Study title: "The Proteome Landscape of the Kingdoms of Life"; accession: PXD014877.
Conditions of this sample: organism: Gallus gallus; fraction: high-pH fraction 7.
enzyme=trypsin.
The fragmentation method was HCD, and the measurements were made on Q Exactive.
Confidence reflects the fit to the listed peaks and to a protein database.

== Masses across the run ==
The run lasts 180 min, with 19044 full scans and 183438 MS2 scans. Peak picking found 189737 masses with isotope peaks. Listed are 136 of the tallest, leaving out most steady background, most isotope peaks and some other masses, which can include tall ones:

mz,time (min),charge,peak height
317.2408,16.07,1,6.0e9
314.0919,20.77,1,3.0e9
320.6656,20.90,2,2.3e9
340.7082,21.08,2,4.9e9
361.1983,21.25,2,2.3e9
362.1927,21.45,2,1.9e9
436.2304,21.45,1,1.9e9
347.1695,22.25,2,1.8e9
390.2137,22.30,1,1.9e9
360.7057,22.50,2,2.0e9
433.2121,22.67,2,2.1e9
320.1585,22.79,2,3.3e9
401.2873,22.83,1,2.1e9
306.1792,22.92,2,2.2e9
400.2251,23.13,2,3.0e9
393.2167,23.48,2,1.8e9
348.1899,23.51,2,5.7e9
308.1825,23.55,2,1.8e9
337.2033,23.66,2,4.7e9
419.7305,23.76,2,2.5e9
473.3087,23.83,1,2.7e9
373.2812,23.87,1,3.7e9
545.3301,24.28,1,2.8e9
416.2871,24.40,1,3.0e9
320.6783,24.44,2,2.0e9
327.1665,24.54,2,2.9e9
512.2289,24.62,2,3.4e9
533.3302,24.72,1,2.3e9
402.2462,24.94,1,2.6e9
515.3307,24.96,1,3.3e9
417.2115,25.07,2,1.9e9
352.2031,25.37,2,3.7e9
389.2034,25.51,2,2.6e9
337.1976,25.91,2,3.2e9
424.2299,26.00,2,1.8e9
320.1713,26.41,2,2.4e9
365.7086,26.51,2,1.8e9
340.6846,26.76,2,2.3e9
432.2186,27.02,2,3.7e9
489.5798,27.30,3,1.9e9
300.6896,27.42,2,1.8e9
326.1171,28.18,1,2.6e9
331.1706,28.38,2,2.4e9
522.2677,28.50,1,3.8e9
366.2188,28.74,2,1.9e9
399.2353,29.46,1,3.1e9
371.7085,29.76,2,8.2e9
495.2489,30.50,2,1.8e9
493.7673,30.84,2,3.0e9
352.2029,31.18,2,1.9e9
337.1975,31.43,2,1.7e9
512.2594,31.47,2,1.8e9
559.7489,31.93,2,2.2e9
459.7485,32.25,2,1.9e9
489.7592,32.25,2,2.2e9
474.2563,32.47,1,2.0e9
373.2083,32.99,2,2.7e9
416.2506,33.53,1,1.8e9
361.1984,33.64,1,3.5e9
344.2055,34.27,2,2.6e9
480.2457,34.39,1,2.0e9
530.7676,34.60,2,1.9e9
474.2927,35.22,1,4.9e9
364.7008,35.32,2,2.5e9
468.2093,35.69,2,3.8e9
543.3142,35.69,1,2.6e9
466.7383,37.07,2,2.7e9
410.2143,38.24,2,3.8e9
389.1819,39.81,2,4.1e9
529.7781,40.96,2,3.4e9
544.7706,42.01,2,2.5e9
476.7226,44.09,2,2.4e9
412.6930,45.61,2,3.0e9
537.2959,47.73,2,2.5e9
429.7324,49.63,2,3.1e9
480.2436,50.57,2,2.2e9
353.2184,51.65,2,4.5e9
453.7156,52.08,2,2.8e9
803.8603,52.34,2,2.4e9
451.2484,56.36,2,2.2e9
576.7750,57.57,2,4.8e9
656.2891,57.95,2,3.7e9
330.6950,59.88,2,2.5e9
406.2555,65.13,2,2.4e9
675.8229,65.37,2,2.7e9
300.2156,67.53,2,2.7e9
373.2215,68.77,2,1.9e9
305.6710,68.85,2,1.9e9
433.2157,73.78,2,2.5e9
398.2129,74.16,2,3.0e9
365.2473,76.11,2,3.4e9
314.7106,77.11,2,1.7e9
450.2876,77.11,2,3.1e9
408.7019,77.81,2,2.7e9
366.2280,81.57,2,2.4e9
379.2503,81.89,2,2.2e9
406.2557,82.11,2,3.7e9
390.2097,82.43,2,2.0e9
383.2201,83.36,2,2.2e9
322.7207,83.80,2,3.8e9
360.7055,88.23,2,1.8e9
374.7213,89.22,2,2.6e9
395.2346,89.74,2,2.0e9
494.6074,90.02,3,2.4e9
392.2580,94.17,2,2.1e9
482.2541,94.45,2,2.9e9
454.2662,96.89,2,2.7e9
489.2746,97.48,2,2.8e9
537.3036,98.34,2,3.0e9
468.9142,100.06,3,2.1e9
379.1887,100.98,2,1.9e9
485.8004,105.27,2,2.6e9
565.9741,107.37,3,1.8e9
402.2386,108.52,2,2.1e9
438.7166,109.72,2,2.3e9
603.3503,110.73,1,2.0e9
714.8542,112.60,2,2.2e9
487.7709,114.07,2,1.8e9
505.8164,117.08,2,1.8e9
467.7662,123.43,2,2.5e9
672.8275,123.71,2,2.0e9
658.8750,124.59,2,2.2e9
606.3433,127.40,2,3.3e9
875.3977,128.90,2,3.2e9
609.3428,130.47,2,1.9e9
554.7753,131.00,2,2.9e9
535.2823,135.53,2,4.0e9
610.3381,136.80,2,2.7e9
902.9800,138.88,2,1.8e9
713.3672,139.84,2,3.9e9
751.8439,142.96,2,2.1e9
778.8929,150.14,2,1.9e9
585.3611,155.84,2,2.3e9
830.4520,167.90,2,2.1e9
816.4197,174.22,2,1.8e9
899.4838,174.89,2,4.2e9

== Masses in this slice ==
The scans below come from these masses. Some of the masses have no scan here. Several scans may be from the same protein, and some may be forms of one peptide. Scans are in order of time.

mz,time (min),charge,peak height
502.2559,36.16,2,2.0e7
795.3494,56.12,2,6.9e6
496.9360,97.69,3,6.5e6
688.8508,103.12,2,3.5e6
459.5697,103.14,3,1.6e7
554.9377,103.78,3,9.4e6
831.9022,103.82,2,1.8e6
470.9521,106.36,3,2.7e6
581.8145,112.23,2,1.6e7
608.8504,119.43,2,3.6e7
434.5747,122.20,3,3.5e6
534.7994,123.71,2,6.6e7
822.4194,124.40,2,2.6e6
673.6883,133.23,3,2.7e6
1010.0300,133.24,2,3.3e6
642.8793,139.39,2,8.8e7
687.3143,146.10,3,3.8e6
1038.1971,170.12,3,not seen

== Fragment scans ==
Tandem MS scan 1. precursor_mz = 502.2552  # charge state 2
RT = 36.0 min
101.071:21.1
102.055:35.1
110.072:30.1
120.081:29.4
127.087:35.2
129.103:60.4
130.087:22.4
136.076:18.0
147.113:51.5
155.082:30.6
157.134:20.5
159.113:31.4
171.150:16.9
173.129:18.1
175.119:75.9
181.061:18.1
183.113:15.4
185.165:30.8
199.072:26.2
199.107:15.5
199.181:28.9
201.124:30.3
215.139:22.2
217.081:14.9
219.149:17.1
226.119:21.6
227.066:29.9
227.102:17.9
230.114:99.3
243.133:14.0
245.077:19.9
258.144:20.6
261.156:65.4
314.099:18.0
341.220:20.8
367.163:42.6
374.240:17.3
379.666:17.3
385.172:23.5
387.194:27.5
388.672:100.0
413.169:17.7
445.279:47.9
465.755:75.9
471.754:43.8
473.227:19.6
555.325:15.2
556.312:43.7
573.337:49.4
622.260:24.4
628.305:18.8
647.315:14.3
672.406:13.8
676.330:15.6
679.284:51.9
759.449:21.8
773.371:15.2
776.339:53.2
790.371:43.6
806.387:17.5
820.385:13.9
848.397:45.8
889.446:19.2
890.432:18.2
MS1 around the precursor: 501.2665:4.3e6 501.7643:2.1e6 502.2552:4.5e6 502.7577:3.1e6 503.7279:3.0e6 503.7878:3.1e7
Call: EDSVQAINK
Est. probability: 0.99
Source protein: Ubiquitin carboxyl-terminal hydrolase 25 (USP25, A0A8V0XRD4)
Assigned peaks: 101.071 = imm(Q), 102.055 = a1, 129.103 = y1-H2O, 130.087 = y1-NH3, 147.113 = y1, 217.081 = a2, 227.066 = b2-H2O, 245.077 = b2, 261.156 = y2, 314.099 = b3-H2O, 374.240 = y3, 413.169 = b4-H2O, 445.279 = y4, 556.312 = y5-NH3, 573.337 = y5, 672.406 = y6

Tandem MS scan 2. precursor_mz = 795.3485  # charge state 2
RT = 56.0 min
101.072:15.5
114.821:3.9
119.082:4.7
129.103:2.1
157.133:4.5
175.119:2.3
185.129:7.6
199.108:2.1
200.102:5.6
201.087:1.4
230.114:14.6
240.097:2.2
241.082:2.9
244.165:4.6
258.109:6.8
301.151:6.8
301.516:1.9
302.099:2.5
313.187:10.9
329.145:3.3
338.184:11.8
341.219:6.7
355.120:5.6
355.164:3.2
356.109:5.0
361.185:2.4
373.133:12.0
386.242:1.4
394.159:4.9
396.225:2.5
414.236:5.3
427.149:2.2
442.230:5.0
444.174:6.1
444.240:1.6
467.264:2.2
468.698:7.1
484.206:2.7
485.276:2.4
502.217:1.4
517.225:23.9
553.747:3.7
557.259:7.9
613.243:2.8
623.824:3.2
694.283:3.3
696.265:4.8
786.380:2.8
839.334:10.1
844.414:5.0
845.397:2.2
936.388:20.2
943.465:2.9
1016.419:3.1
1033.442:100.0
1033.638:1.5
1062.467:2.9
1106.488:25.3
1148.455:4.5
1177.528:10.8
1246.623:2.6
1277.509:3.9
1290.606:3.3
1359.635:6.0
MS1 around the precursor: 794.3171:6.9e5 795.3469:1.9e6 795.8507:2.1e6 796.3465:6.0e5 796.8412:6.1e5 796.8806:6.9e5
Call: LAQEDPPPEC[+57.0215]DYR
Est. probability: 0.99
Source protein: Ubiquitin carboxyl-terminal hydrolase 25 (USP25, A0A8V0XRD4)
Assigned peaks: 101.072 = imm(Q), 157.133 = a2, 175.119 = y1, 185.129 = b2, 200.102 = internal AQ, 230.114 = internal QE-CO, 240.097 = internal QE-H2O, 258.109 = internal QE, 313.187 = b3, 329.145 = internal AQE, 338.184 = y2, 373.133 = internal QED, 414.236 = a4, 442.230 = b4, 444.174 = internal AQED, 468.698 = y7++, 517.225 = y8++, 557.259 = b5, 613.243 = y4, 694.283 = y11-H2O++, 696.265 = internal PPPEC[+57.0215]D, 839.334 = y6, 936.388 = y7, 1016.419 = y8-NH3, 1033.442 = y8, 1277.509 = y10

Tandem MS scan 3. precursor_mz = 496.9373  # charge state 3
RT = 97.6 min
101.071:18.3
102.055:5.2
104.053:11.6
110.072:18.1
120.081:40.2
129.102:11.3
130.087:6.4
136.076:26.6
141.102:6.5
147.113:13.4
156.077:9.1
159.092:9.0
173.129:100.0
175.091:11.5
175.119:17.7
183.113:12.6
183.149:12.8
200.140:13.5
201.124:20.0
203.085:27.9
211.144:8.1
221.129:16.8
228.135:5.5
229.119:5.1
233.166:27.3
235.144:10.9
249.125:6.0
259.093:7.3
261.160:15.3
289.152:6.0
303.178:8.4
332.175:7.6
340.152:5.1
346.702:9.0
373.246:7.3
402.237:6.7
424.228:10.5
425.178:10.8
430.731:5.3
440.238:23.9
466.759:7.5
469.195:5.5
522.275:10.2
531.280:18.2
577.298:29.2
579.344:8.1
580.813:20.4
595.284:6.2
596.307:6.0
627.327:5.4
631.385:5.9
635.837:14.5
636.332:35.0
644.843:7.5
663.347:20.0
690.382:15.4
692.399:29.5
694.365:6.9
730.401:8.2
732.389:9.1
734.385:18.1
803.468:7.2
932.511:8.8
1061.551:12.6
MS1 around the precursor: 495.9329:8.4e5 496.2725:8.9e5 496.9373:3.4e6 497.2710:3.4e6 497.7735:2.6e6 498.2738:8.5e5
Call: SLQVEELLHHQR
Est. probability: 0.99
Source protein: Spermidine synthase (SRM, A0A1D5NY06)
Assigned peaks: 101.071 = imm(Q), 102.055 = imm(E), 110.072 = imm(H), 173.129 = a2, 175.119 = y1, 183.113 = b2-H2O, 200.140 = internal QV-CO, 201.124 = b2, 228.135 = internal QV, 229.119 = internal VE, 259.093 = internal EE, 289.152 = y4++, 303.178 = y2, 402.237 = y6++, 440.238 = y3, 466.759 = y7++, 522.275 = y8-H2O++, 531.280 = y8++, 577.298 = y4, 580.813 = y9++, 635.837 = y10-H2O++, 636.332 = y10-NH3++, 644.843 = y10++, 690.382 = y5, 803.468 = y6, 932.511 = y7, 1061.551 = y8

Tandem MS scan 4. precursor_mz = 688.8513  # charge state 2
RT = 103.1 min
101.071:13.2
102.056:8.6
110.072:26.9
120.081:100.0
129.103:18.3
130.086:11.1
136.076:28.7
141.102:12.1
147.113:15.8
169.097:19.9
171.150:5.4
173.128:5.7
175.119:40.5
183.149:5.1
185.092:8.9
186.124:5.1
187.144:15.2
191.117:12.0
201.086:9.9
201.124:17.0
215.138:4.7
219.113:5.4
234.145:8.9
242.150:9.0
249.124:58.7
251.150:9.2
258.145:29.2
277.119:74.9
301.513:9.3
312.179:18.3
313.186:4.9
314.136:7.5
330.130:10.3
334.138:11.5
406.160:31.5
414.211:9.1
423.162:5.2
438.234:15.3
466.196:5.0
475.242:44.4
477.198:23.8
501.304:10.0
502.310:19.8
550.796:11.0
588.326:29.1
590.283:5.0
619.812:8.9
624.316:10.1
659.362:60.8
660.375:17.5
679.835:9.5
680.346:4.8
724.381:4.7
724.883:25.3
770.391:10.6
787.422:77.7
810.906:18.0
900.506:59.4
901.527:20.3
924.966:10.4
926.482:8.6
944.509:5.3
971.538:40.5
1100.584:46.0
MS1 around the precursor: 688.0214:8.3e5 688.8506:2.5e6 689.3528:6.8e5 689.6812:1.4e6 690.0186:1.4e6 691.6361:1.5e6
Call: FEEALQAIYHR
Est. probability: 0.99
Source protein: Unconventional myosin-Id (MYO1D, A0A8V0ZQP1)
Assigned peaks: 101.071 = imm(Q), 102.056 = imm(E), 110.072 = imm(H), 120.081 = imm(F), 136.076 = imm(Y), 175.119 = y1, 201.086 = internal EA, 242.150 = internal LQ, 249.124 = a2, 277.119 = b2, 312.179 = y2, 313.186 = internal ALQ, 330.130 = internal EEA, 406.160 = b3, 414.211 = internal IYH, 475.242 = y3, 477.198 = b4, 550.796 = y9++, 588.326 = y4, 590.283 = b5, 659.362 = y5, 770.391 = y6-NH3, 787.422 = y6, 900.506 = y7, 971.538 = y8, 1100.584 = y9

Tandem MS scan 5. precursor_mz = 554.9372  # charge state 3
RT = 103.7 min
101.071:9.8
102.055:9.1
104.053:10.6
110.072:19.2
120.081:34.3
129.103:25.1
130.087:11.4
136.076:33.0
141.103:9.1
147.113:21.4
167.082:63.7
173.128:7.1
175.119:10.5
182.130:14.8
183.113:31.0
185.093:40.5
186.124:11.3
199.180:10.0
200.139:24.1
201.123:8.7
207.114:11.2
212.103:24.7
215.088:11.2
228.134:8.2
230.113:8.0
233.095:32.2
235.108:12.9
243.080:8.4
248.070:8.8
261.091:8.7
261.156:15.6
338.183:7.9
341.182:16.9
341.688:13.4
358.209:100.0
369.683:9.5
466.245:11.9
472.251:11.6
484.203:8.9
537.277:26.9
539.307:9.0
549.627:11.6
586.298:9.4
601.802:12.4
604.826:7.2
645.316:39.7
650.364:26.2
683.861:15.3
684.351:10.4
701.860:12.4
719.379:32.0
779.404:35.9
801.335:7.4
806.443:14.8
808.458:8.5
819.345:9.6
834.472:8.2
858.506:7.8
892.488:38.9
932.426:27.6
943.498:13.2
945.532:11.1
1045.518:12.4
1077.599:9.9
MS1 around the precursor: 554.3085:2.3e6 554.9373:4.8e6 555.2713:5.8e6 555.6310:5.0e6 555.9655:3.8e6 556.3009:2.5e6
Call: EMLSC[+57.0215]VHSTFIPNK
Est. probability: 0.99
Source protein: Spermatogenesis associated 20 (SPATA20, A0A8V1ALD0)
Assigned peaks: 102.055 = a1, 104.053 = imm(M), 110.072 = imm(H), 120.081 = imm(F), 129.103 = y1-H2O, 130.087 = y1-NH3, 147.113 = y1, 233.095 = a2, 243.080 = b2-H2O, 261.091 = b2, 261.156 = y2, 341.182 = y3-NH3, 358.209 = y3, 472.251 = y8++, 601.802 = y10++, 645.316 = y11++, 701.860 = y12++, 806.443 = y7, 943.498 = y8

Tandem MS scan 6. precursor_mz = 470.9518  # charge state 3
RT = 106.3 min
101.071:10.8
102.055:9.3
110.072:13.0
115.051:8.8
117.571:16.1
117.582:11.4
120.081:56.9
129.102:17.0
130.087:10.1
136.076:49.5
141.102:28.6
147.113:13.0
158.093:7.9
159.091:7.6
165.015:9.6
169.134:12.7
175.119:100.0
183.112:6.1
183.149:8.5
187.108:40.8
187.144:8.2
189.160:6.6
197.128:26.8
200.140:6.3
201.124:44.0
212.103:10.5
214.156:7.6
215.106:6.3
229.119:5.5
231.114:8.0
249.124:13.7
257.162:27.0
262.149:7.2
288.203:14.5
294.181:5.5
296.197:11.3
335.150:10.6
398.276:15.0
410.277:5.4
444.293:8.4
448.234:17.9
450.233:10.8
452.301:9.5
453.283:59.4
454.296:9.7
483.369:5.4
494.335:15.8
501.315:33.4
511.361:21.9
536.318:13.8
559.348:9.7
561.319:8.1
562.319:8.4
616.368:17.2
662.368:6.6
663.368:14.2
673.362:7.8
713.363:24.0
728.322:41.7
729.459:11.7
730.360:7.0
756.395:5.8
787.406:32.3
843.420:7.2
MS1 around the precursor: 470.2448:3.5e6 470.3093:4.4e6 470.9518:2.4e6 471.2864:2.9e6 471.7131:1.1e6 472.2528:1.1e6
Call: K[+57.0215]VLIIGGGDGGVLR
Est. probability: 0.45
Next best: [+57.0215]-KVLIIGGGDGGVLR (0.20)
Source protein: Spermidine synthase (SRM, A0A1D5NY06), if the peptide is right
Assigned peaks for the first candidate: 158.093 = y1-NH3, 175.119 = y1, 288.203 = y2, 398.276 = b3, 444.293 = y4, 483.369 = a4, 494.335 = b4-NH3, 501.315 = y5, 511.361 = b4, 673.362 = y7, 713.363 = y8-NH3, 787.406 = y9

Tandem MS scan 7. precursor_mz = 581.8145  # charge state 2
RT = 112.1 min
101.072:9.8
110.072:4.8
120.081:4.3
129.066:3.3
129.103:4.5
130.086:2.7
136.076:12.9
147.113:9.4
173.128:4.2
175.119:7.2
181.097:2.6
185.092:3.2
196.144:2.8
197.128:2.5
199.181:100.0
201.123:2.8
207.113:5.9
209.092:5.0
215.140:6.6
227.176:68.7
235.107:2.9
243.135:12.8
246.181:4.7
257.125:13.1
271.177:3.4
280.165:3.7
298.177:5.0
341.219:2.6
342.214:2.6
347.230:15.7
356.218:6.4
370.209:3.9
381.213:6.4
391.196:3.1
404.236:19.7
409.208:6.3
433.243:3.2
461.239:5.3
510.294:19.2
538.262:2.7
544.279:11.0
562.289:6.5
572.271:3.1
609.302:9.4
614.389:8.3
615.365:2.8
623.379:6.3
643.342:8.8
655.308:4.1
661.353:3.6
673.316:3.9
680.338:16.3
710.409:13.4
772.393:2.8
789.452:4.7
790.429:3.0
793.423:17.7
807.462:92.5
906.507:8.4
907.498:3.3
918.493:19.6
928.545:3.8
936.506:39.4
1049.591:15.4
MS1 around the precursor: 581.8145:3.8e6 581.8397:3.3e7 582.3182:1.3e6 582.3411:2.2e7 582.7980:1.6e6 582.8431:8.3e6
Call: AGQILAAFSER
Est. probability: 0.90
Source protein: Spermatogenesis associated 20 (SPATA20, A0A8V1ALD0)
Assigned peaks: 101.072 = a2, 120.081 = imm(F), 129.066 = b2, 175.119 = y1, 257.125 = b3, 342.214 = a4, 370.209 = b4, 391.196 = y3, 538.262 = y4, 609.302 = y5, 680.338 = y6, 793.423 = y7, 906.507 = y8

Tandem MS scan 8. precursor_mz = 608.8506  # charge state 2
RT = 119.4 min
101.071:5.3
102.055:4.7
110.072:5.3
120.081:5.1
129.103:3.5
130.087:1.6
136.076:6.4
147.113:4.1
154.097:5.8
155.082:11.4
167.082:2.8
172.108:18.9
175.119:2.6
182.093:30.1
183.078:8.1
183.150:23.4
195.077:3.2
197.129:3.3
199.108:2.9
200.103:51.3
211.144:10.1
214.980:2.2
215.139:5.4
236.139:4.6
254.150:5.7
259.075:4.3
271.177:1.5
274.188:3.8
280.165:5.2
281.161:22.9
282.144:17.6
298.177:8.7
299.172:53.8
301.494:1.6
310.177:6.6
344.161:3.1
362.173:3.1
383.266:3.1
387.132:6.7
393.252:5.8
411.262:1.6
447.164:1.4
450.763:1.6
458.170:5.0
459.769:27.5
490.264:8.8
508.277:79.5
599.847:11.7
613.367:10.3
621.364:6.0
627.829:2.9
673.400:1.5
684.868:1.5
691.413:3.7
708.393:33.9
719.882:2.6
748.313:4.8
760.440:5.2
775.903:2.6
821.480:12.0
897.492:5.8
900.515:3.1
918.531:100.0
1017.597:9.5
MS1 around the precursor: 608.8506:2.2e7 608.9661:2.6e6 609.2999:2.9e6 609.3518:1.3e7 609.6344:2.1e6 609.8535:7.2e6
Call: QAVPISIPTYK
Est. probability: 0.99
Source protein: Sorting nexin-27 (SNX27, A0A8V1AIQ9)
Assigned peaks: 101.071 = a1, 129.103 = y1-H2O, 130.087 = y1-NH3, 136.076 = imm(Y), 147.113 = y1, 172.108 = a2, 182.093 = b2-H2O, 183.078 = b2-NH3, 183.150 = internal PI-CO, 197.129 = internal VP, 199.108 = internal PT, 200.103 = b2, 211.144 = internal PI, 271.177 = a3, 280.165 = internal PIS-H2O, 281.161 = b3-H2O, 282.144 = b3-NH3, 298.177 = internal PIS, 299.172 = b3, 310.177 = y2, 344.161 = internal PTY-H2O, 362.173 = internal PTY, 411.262 = internal PISI, 450.763 = y8-H2O++, 459.769 = y8++, 490.264 = y4-H2O, 508.277 = y4, 599.847 = precursor-H2O++, 621.364 = y5, 691.413 = b7-H2O, 708.393 = y6, 821.480 = y7, 900.515 = y8-H2O, 918.531 = y8, 1017.597 = y9

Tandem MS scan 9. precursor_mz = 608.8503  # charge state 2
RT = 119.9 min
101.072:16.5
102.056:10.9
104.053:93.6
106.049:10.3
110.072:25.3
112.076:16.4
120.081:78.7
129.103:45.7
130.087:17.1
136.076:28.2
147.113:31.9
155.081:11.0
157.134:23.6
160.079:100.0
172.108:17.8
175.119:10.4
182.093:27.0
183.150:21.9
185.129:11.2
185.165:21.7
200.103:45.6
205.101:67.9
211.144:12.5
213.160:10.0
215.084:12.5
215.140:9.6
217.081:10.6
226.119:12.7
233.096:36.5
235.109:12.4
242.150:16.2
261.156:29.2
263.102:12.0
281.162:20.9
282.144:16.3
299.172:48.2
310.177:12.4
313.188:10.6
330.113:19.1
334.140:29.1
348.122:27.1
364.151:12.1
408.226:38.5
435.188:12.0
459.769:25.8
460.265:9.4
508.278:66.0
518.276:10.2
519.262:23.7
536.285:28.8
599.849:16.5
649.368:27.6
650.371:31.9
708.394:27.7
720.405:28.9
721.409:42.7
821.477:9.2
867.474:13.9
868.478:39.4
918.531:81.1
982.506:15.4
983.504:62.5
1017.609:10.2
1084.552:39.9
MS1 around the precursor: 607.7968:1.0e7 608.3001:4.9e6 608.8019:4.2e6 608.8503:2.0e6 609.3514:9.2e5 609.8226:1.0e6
Same precursor as scan 8. Shared peaks include that scan's y1, y2, y4, y6, y7, y8, y8++ and y9.
Call: QAVPISIPTYK
Est. probability: 0.99
Source protein: Sorting nexin-27 (SNX27, A0A8V1AIQ9)
Assigned peaks: 101.072 = a1, 129.103 = y1-H2O, 130.087 = y1-NH3, 136.076 = imm(Y), 147.113 = y1, 172.108 = a2, 182.093 = b2-H2O, 200.103 = b2, 281.162 = b3-H2O, 282.144 = b3-NH3, 299.172 = b3, 310.177 = y2, 459.769 = y8++, 508.278 = y4, 599.849 = precursor-H2O++, 708.394 = y6, 821.477 = y7, 918.531 = y8, 1017.609 = y9

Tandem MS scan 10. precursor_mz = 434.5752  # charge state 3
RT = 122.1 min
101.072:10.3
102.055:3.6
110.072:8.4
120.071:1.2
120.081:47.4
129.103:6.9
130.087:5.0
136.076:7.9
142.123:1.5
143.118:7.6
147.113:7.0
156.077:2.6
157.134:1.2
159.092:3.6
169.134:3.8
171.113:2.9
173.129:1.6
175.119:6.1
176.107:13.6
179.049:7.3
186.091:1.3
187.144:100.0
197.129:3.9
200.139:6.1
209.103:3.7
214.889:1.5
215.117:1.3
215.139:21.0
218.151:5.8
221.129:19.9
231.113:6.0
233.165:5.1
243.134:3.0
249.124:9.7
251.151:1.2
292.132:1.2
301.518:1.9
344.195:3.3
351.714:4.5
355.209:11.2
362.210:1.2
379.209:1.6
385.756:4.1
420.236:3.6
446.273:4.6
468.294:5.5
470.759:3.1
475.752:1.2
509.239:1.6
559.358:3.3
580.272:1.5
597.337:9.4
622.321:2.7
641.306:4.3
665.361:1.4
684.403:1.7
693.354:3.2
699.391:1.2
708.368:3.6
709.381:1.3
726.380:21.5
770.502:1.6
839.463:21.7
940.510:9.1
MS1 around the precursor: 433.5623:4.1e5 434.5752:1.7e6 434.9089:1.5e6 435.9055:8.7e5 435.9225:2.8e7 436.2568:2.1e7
Call: TLFTLEELHAK
Est. probability: 0.99
Source protein: Unconventional myosin-Id (MYO1D, A0A8V0ZQP1)
Assigned peaks: 102.055 = imm(E), 110.072 = imm(H), 120.081 = imm(F), 129.103 = y1-H2O, 130.087 = y1-NH3, 147.113 = y1, 187.144 = a2, 197.129 = b2-H2O, 200.139 = y2-H2O, 209.103 = internal HA, 215.139 = b2, 218.151 = y2, 221.129 = internal FT-CO, 231.113 = internal FT-H2O, 243.134 = internal LE, 249.124 = internal FT, 251.151 = internal LH, 344.195 = b3-H2O, 355.209 = y3, 362.210 = b3, 420.236 = y7++, 468.294 = y4, 470.759 = y8++, 509.239 = internal EELH, 597.337 = y5, 708.368 = y6-H2O, 726.380 = y6, 839.463 = y7, 940.510 = y8

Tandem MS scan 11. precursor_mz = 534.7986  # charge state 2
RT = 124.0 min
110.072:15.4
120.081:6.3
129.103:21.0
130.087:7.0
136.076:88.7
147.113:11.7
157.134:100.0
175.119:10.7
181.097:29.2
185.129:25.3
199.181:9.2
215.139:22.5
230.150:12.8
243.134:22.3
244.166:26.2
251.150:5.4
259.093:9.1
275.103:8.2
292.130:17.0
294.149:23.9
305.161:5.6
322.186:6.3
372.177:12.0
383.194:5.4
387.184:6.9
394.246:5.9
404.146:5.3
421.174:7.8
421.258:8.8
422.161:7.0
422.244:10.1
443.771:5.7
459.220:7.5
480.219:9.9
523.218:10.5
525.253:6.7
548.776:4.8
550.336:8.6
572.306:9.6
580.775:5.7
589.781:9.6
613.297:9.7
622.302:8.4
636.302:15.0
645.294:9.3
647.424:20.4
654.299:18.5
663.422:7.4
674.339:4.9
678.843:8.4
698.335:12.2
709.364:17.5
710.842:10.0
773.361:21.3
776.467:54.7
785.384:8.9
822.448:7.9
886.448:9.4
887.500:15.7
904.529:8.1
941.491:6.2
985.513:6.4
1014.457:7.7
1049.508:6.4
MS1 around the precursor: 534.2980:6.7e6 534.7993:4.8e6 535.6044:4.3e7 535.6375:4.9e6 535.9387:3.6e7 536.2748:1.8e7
Call: YQEILVFR via the M+1 peak
Est. probability: 0.99
Source protein: Spermidine synthase (SRM, A0A1D5NY06)
Assigned peaks: 120.081 = imm(F), 136.076 = imm(Y), 175.119 = y1, 275.103 = b2-NH3, 292.130 = b2, 305.161 = y2-NH3, 322.186 = y2, 404.146 = b3-NH3, 421.174 = b3, 421.258 = y3, 647.424 = y5, 776.467 = y6, 887.500 = y7-NH3, 904.529 = y7

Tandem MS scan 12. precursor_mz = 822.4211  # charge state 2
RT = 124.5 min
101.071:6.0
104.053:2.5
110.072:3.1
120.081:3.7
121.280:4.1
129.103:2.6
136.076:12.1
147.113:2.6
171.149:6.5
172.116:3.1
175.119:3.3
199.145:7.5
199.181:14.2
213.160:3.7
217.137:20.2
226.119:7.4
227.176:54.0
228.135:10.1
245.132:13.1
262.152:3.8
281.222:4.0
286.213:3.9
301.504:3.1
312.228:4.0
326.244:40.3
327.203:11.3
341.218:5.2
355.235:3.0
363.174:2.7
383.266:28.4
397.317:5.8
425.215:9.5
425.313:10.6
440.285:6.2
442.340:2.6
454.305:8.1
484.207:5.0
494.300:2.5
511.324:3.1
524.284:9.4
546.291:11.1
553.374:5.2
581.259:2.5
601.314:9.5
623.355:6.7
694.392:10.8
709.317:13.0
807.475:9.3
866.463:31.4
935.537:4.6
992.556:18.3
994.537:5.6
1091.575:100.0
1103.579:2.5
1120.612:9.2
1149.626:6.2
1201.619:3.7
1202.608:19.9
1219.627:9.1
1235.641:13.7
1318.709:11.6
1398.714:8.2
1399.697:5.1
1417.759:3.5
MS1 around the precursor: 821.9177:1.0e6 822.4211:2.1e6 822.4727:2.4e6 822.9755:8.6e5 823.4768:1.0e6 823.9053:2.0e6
Call: MLYDQGQLAVVYSR via the M+1 peak
Est. probability: 0.99
Source protein: Spermatogenesis associated 20 (SPATA20, A0A8V1ALD0)
Assigned peaks: 101.071 = imm(Q), 104.053 = imm(M), 136.076 = imm(Y), 175.119 = y1, 217.137 = a2, 245.132 = b2, 262.152 = y2, 383.266 = internal LAVV, 425.215 = y3, 524.284 = y4, 623.355 = y5, 694.392 = y6, 807.475 = y7, 935.537 = y8, 992.556 = y9, 1103.579 = y10-NH3, 1120.612 = y10, 1235.641 = y11, 1398.714 = y12

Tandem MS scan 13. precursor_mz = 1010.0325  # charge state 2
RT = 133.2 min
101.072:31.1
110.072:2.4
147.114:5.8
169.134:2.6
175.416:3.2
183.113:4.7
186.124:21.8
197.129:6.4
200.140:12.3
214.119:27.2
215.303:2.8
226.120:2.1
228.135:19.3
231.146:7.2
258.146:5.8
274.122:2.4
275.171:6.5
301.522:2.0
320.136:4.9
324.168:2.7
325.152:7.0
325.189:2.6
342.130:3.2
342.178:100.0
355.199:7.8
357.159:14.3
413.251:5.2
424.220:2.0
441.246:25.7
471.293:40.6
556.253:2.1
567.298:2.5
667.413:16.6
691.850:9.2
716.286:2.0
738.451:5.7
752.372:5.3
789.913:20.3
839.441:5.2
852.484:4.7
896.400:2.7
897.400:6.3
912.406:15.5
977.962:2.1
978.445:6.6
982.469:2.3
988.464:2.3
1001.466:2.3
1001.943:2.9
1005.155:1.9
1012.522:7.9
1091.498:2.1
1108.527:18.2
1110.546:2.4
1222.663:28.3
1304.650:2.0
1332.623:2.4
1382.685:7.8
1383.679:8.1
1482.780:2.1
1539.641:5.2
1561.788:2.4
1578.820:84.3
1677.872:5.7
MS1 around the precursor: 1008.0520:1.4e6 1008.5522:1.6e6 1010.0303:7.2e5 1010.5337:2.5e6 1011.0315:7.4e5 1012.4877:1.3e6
Call: NVQVPVC[+57.0215]PLC[+57.0215]NAPVPVQK
Est. probability: 0.99
Source protein: Zinc finger AN1-type containing 2A (ZFAND2A, A0A8V0YZ88)
Assigned peaks: 101.072 = imm(Q), 147.114 = y1, 169.134 = internal VP-CO, 186.124 = a2, 197.129 = internal VP, 200.140 = internal VQ-CO, 214.119 = b2, 228.135 = internal VQ, 258.146 = y2-NH3, 274.122 = internal LC[+57.0215], 275.171 = y2, 324.168 = b3-H2O, 325.152 = b3-NH3, 325.189 = internal QVP, 342.178 = b3, 357.159 = internal PVC[+57.0215], 413.251 = a4, 424.220 = b4-NH3, 441.246 = b4, 471.293 = y4, 556.253 = internal PLC[+57.0215]NA, 567.298 = internal PVC[+57.0215]PL, 667.413 = y6, 691.850 = y12++, 738.451 = y7, 789.913 = y14++, 839.441 = y15++, 1012.522 = y9, 1222.663 = y11, 1382.685 = y12, 1383.679 = y12 iso1, 1561.788 = y14-NH3, 1578.820 = y14, 1677.872 = y15

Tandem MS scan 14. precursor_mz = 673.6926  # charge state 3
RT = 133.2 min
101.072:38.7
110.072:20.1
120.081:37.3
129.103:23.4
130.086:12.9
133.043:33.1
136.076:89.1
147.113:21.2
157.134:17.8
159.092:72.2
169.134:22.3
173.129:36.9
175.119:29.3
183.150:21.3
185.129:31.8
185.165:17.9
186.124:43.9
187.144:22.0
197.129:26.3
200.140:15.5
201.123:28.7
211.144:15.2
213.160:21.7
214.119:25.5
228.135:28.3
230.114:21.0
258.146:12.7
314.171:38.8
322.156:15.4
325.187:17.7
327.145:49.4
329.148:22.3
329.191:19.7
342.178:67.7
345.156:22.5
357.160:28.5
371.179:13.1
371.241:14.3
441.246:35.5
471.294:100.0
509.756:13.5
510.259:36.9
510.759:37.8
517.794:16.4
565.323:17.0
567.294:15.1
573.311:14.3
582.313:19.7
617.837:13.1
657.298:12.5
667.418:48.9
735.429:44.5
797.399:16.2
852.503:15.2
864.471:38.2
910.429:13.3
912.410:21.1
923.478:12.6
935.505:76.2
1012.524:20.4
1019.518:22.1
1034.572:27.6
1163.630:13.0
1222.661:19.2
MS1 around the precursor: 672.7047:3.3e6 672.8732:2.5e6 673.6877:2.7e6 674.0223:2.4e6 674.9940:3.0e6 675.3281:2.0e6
The same neutral mass as scan 13, at another charge and at about the same time. Recurring here: scan 13's b2, b3, b4, y1, y4, y6, y9 and y11.
Call: NVQVPVC[+57.0215]PLC[+57.0215]NAPVPVQK
Est. probability: 0.90
Source protein: Zinc finger AN1-type containing 2A (ZFAND2A, A0A8V0YZ88)
Assigned peaks: 101.072 = imm(Q), 129.103 = y1-H2O, 130.086 = y1-NH3, 133.043 = imm(C(cam)), 147.113 = y1, 186.124 = a2, 214.119 = b2, 258.146 = y2-NH3, 325.187 = internal QVP, 342.178 = b3, 357.160 = internal PVC[+57.0215], 441.246 = b4, 471.294 = y4, 567.294 = internal PVC[+57.0215]PL, 667.418 = y6, 797.399 = b7, 852.503 = y8, 1012.524 = y9, 1222.661 = y11

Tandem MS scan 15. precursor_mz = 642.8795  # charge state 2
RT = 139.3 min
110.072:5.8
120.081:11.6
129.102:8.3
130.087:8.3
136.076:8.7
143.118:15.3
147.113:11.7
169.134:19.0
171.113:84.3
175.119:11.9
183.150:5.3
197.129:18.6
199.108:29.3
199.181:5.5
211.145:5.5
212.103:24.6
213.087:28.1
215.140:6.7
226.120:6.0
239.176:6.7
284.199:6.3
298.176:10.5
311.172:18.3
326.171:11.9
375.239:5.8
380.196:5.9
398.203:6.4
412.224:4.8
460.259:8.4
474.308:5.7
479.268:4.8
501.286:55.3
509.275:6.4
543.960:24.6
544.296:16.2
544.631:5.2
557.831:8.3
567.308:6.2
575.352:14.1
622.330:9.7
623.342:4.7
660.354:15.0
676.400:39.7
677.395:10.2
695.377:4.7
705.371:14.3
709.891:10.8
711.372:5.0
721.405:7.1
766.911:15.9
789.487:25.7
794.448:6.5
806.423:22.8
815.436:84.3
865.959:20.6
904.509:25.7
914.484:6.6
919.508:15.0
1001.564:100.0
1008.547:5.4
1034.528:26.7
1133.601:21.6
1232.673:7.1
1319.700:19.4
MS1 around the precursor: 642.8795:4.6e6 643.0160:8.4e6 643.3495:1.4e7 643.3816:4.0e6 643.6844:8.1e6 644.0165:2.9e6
Call: VALPDITTVTVR
Est. probability: 0.99
Source protein: Sorting nexin-27 (SNX27, A0A8V1AIQ9)
Assigned peaks: 143.118 = a2, 171.113 = b2, 175.119 = y1, 284.199 = b3, 326.171 = internal LPD, 375.239 = y3, 474.308 = y4, 501.286 = y9++, 557.831 = y10++, 575.352 = y5, 676.400 = y6, 789.487 = y7, 904.509 = y8, 1001.564 = y9
Probably mixed in: VPTPNVSVVDLTC[+57.0215]RLEK, 3+, precursor 643.02. Ions: 147.113 = y1, 197.129 = b2, 298.176 = b3, 509.275 = b5, 695.377 = b7, 705.371 = y5, 806.423 = y6, 919.508 = y7, 1034.528 = y8, 1133.601 = y9, 1232.673 = y10, 1319.700 = y11

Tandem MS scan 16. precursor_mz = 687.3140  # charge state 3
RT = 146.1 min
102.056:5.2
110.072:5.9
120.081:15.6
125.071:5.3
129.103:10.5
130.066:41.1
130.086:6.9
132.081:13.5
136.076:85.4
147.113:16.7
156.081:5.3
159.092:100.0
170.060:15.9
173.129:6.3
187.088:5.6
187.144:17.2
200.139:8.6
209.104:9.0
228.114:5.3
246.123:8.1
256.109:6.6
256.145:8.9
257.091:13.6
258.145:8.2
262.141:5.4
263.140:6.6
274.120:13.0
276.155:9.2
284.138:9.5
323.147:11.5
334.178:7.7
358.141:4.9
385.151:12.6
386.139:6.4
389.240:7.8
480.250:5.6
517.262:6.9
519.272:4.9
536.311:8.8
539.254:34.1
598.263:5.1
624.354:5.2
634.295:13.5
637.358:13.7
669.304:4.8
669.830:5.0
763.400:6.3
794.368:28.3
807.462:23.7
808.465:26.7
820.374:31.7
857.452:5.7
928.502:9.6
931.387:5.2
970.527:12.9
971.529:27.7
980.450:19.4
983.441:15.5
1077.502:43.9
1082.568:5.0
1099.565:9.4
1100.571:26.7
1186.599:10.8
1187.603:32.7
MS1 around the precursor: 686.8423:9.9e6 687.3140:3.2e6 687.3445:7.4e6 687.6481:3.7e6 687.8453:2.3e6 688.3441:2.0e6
Call: AHNPVDWYPWGQEAFDK
Est. probability: 0.99
Source protein: Spermatogenesis associated 20 (SPATA20, A0A8V1ALD0)
Assigned peaks: 102.056 = imm(E), 110.072 = imm(H), 120.081 = imm(F), 129.103 = y1-H2O, 130.086 = y1-NH3, 136.076 = imm(Y), 147.113 = y1, 159.092 = imm(W), 209.104 = b2, 256.145 = internal PW-CO, 262.141 = y2, 284.138 = internal PW, 323.147 = b3, 480.250 = y4, 519.272 = b5, 539.254 = y9++, 598.263 = internal PWGQE, 634.295 = b6, 669.304 = internal PWGQEA, 794.368 = y7, 820.374 = b7, 980.450 = y8, 983.441 = b8, 1077.502 = y9

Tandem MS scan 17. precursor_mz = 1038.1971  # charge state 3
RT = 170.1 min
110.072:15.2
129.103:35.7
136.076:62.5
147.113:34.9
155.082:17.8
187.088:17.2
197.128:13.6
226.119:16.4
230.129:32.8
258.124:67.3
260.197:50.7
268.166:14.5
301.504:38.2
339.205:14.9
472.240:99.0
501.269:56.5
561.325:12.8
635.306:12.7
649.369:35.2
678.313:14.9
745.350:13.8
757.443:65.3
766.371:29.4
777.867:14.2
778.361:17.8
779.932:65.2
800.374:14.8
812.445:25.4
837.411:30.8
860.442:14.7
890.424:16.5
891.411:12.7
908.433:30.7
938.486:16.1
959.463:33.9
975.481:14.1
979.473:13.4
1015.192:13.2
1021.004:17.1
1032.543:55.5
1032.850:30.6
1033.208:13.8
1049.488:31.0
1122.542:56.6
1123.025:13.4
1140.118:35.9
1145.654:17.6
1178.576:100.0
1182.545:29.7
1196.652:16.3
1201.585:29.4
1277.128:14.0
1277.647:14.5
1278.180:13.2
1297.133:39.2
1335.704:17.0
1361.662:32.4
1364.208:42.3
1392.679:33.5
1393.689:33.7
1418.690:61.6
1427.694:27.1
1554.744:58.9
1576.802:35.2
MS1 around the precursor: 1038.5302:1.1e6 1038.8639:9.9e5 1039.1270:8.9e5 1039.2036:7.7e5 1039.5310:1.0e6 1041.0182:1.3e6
Call: AWEGDYITLRPDHPQSTGAFLPVATELK
Est. probability: 0.90
Source protein: Unconventional myosin-Id (MYO1D, A0A8V0ZQP1)
Assigned peaks: 110.072 = imm(H), 129.103 = y1-H2O, 136.076 = imm(Y), 147.113 = y1, 230.129 = a2, 258.124 = b2, 260.197 = y2, 268.166 = internal PVA, 561.325 = y5, 757.443 = y7, 777.867 = b13++, 779.932 = y15++, 890.424 = b15++, 1032.543 = y19++, 1049.488 = b9, 1145.654 = y11, 1178.576 = b21++, 1418.690 = b26-NH3++, 1554.744 = b13

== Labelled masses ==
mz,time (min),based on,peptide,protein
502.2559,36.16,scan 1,EDSVQAINK,USP25
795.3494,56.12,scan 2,LAQEDPPPEC[+57.0215]DYR,USP25
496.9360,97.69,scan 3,SLQVEELLHHQR,SRM
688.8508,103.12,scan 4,FEEALQAIYHR,MYO1D
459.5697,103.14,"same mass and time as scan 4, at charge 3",FEEALQAIYHR,MYO1D
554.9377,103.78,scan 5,EMLSC[+57.0215]VHSTFIPNK,SPATA20
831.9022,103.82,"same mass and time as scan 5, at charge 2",EMLSC[+57.0215]VHSTFIPNK,SPATA20
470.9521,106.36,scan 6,K[+57.0215]VLIIGGGDGGVLR (only a guess),"SRM, if the peptide is right"
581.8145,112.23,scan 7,AGQILAAFSER,SPATA20
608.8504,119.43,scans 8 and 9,QAVPISIPTYK,SNX27
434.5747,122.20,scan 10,TLFTLEELHAK,MYO1D
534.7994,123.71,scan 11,YQEILVFR via the M+1 peak,SRM
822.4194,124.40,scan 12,MLYDQGQLAVVYSR via the M+1 peak,SPATA20
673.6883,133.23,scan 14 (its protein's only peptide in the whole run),NVQVPVC[+57.0215]PLC[+57.0215]NAPVPVQK,ZFAND2A (rests on one peptide)
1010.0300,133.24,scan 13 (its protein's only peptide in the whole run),NVQVPVC[+57.0215]PLC[+57.0215]NAPVPVQK,ZFAND2A (rests on one peptide)
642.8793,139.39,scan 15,VALPDITTVTVR,SNX27
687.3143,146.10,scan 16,AHNPVDWYPWGQEAFDK,SPATA20
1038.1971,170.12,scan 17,AWEGDYITLRPDHPQSTGAFLPVATELK,MYO1D

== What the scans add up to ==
- Scans 1 and 2: 2 peptides of Ubiquitin carboxyl-terminal hydrolase 25 (USP25, A0A8V0XRD4). These scans cover residues 765-773 and 871-883 of its 1135 residues.
- Scans 3 and 11: 2 peptides of Spermidine synthase (SRM, A0A1D5NY06). These scans cover residues 27-38 and 41-48 of its 294 residues. Scan 6 may belong here too.
- Scans 4, 10 and 17: 3 peptides of Unconventional myosin-Id (MYO1D, A0A8V0ZQP1). These scans cover residues 700-710, 786-796 and 836-863 of its 1020 residues.
- Scans 5, 7, 12 and 16: 4 peptides of Spermatogenesis associated 20 (SPATA20, A0A8V1ALD0). These scans cover residues 48-64, 305-318, 640-650 and 688-701 of its 738 residues.
- Scans 8, 9 and 15: 2 peptides of Sorting nexin-27 (SNX27, A0A8V1AIQ9). These scans cover residues 149-159 and 267-278 of its 550 residues.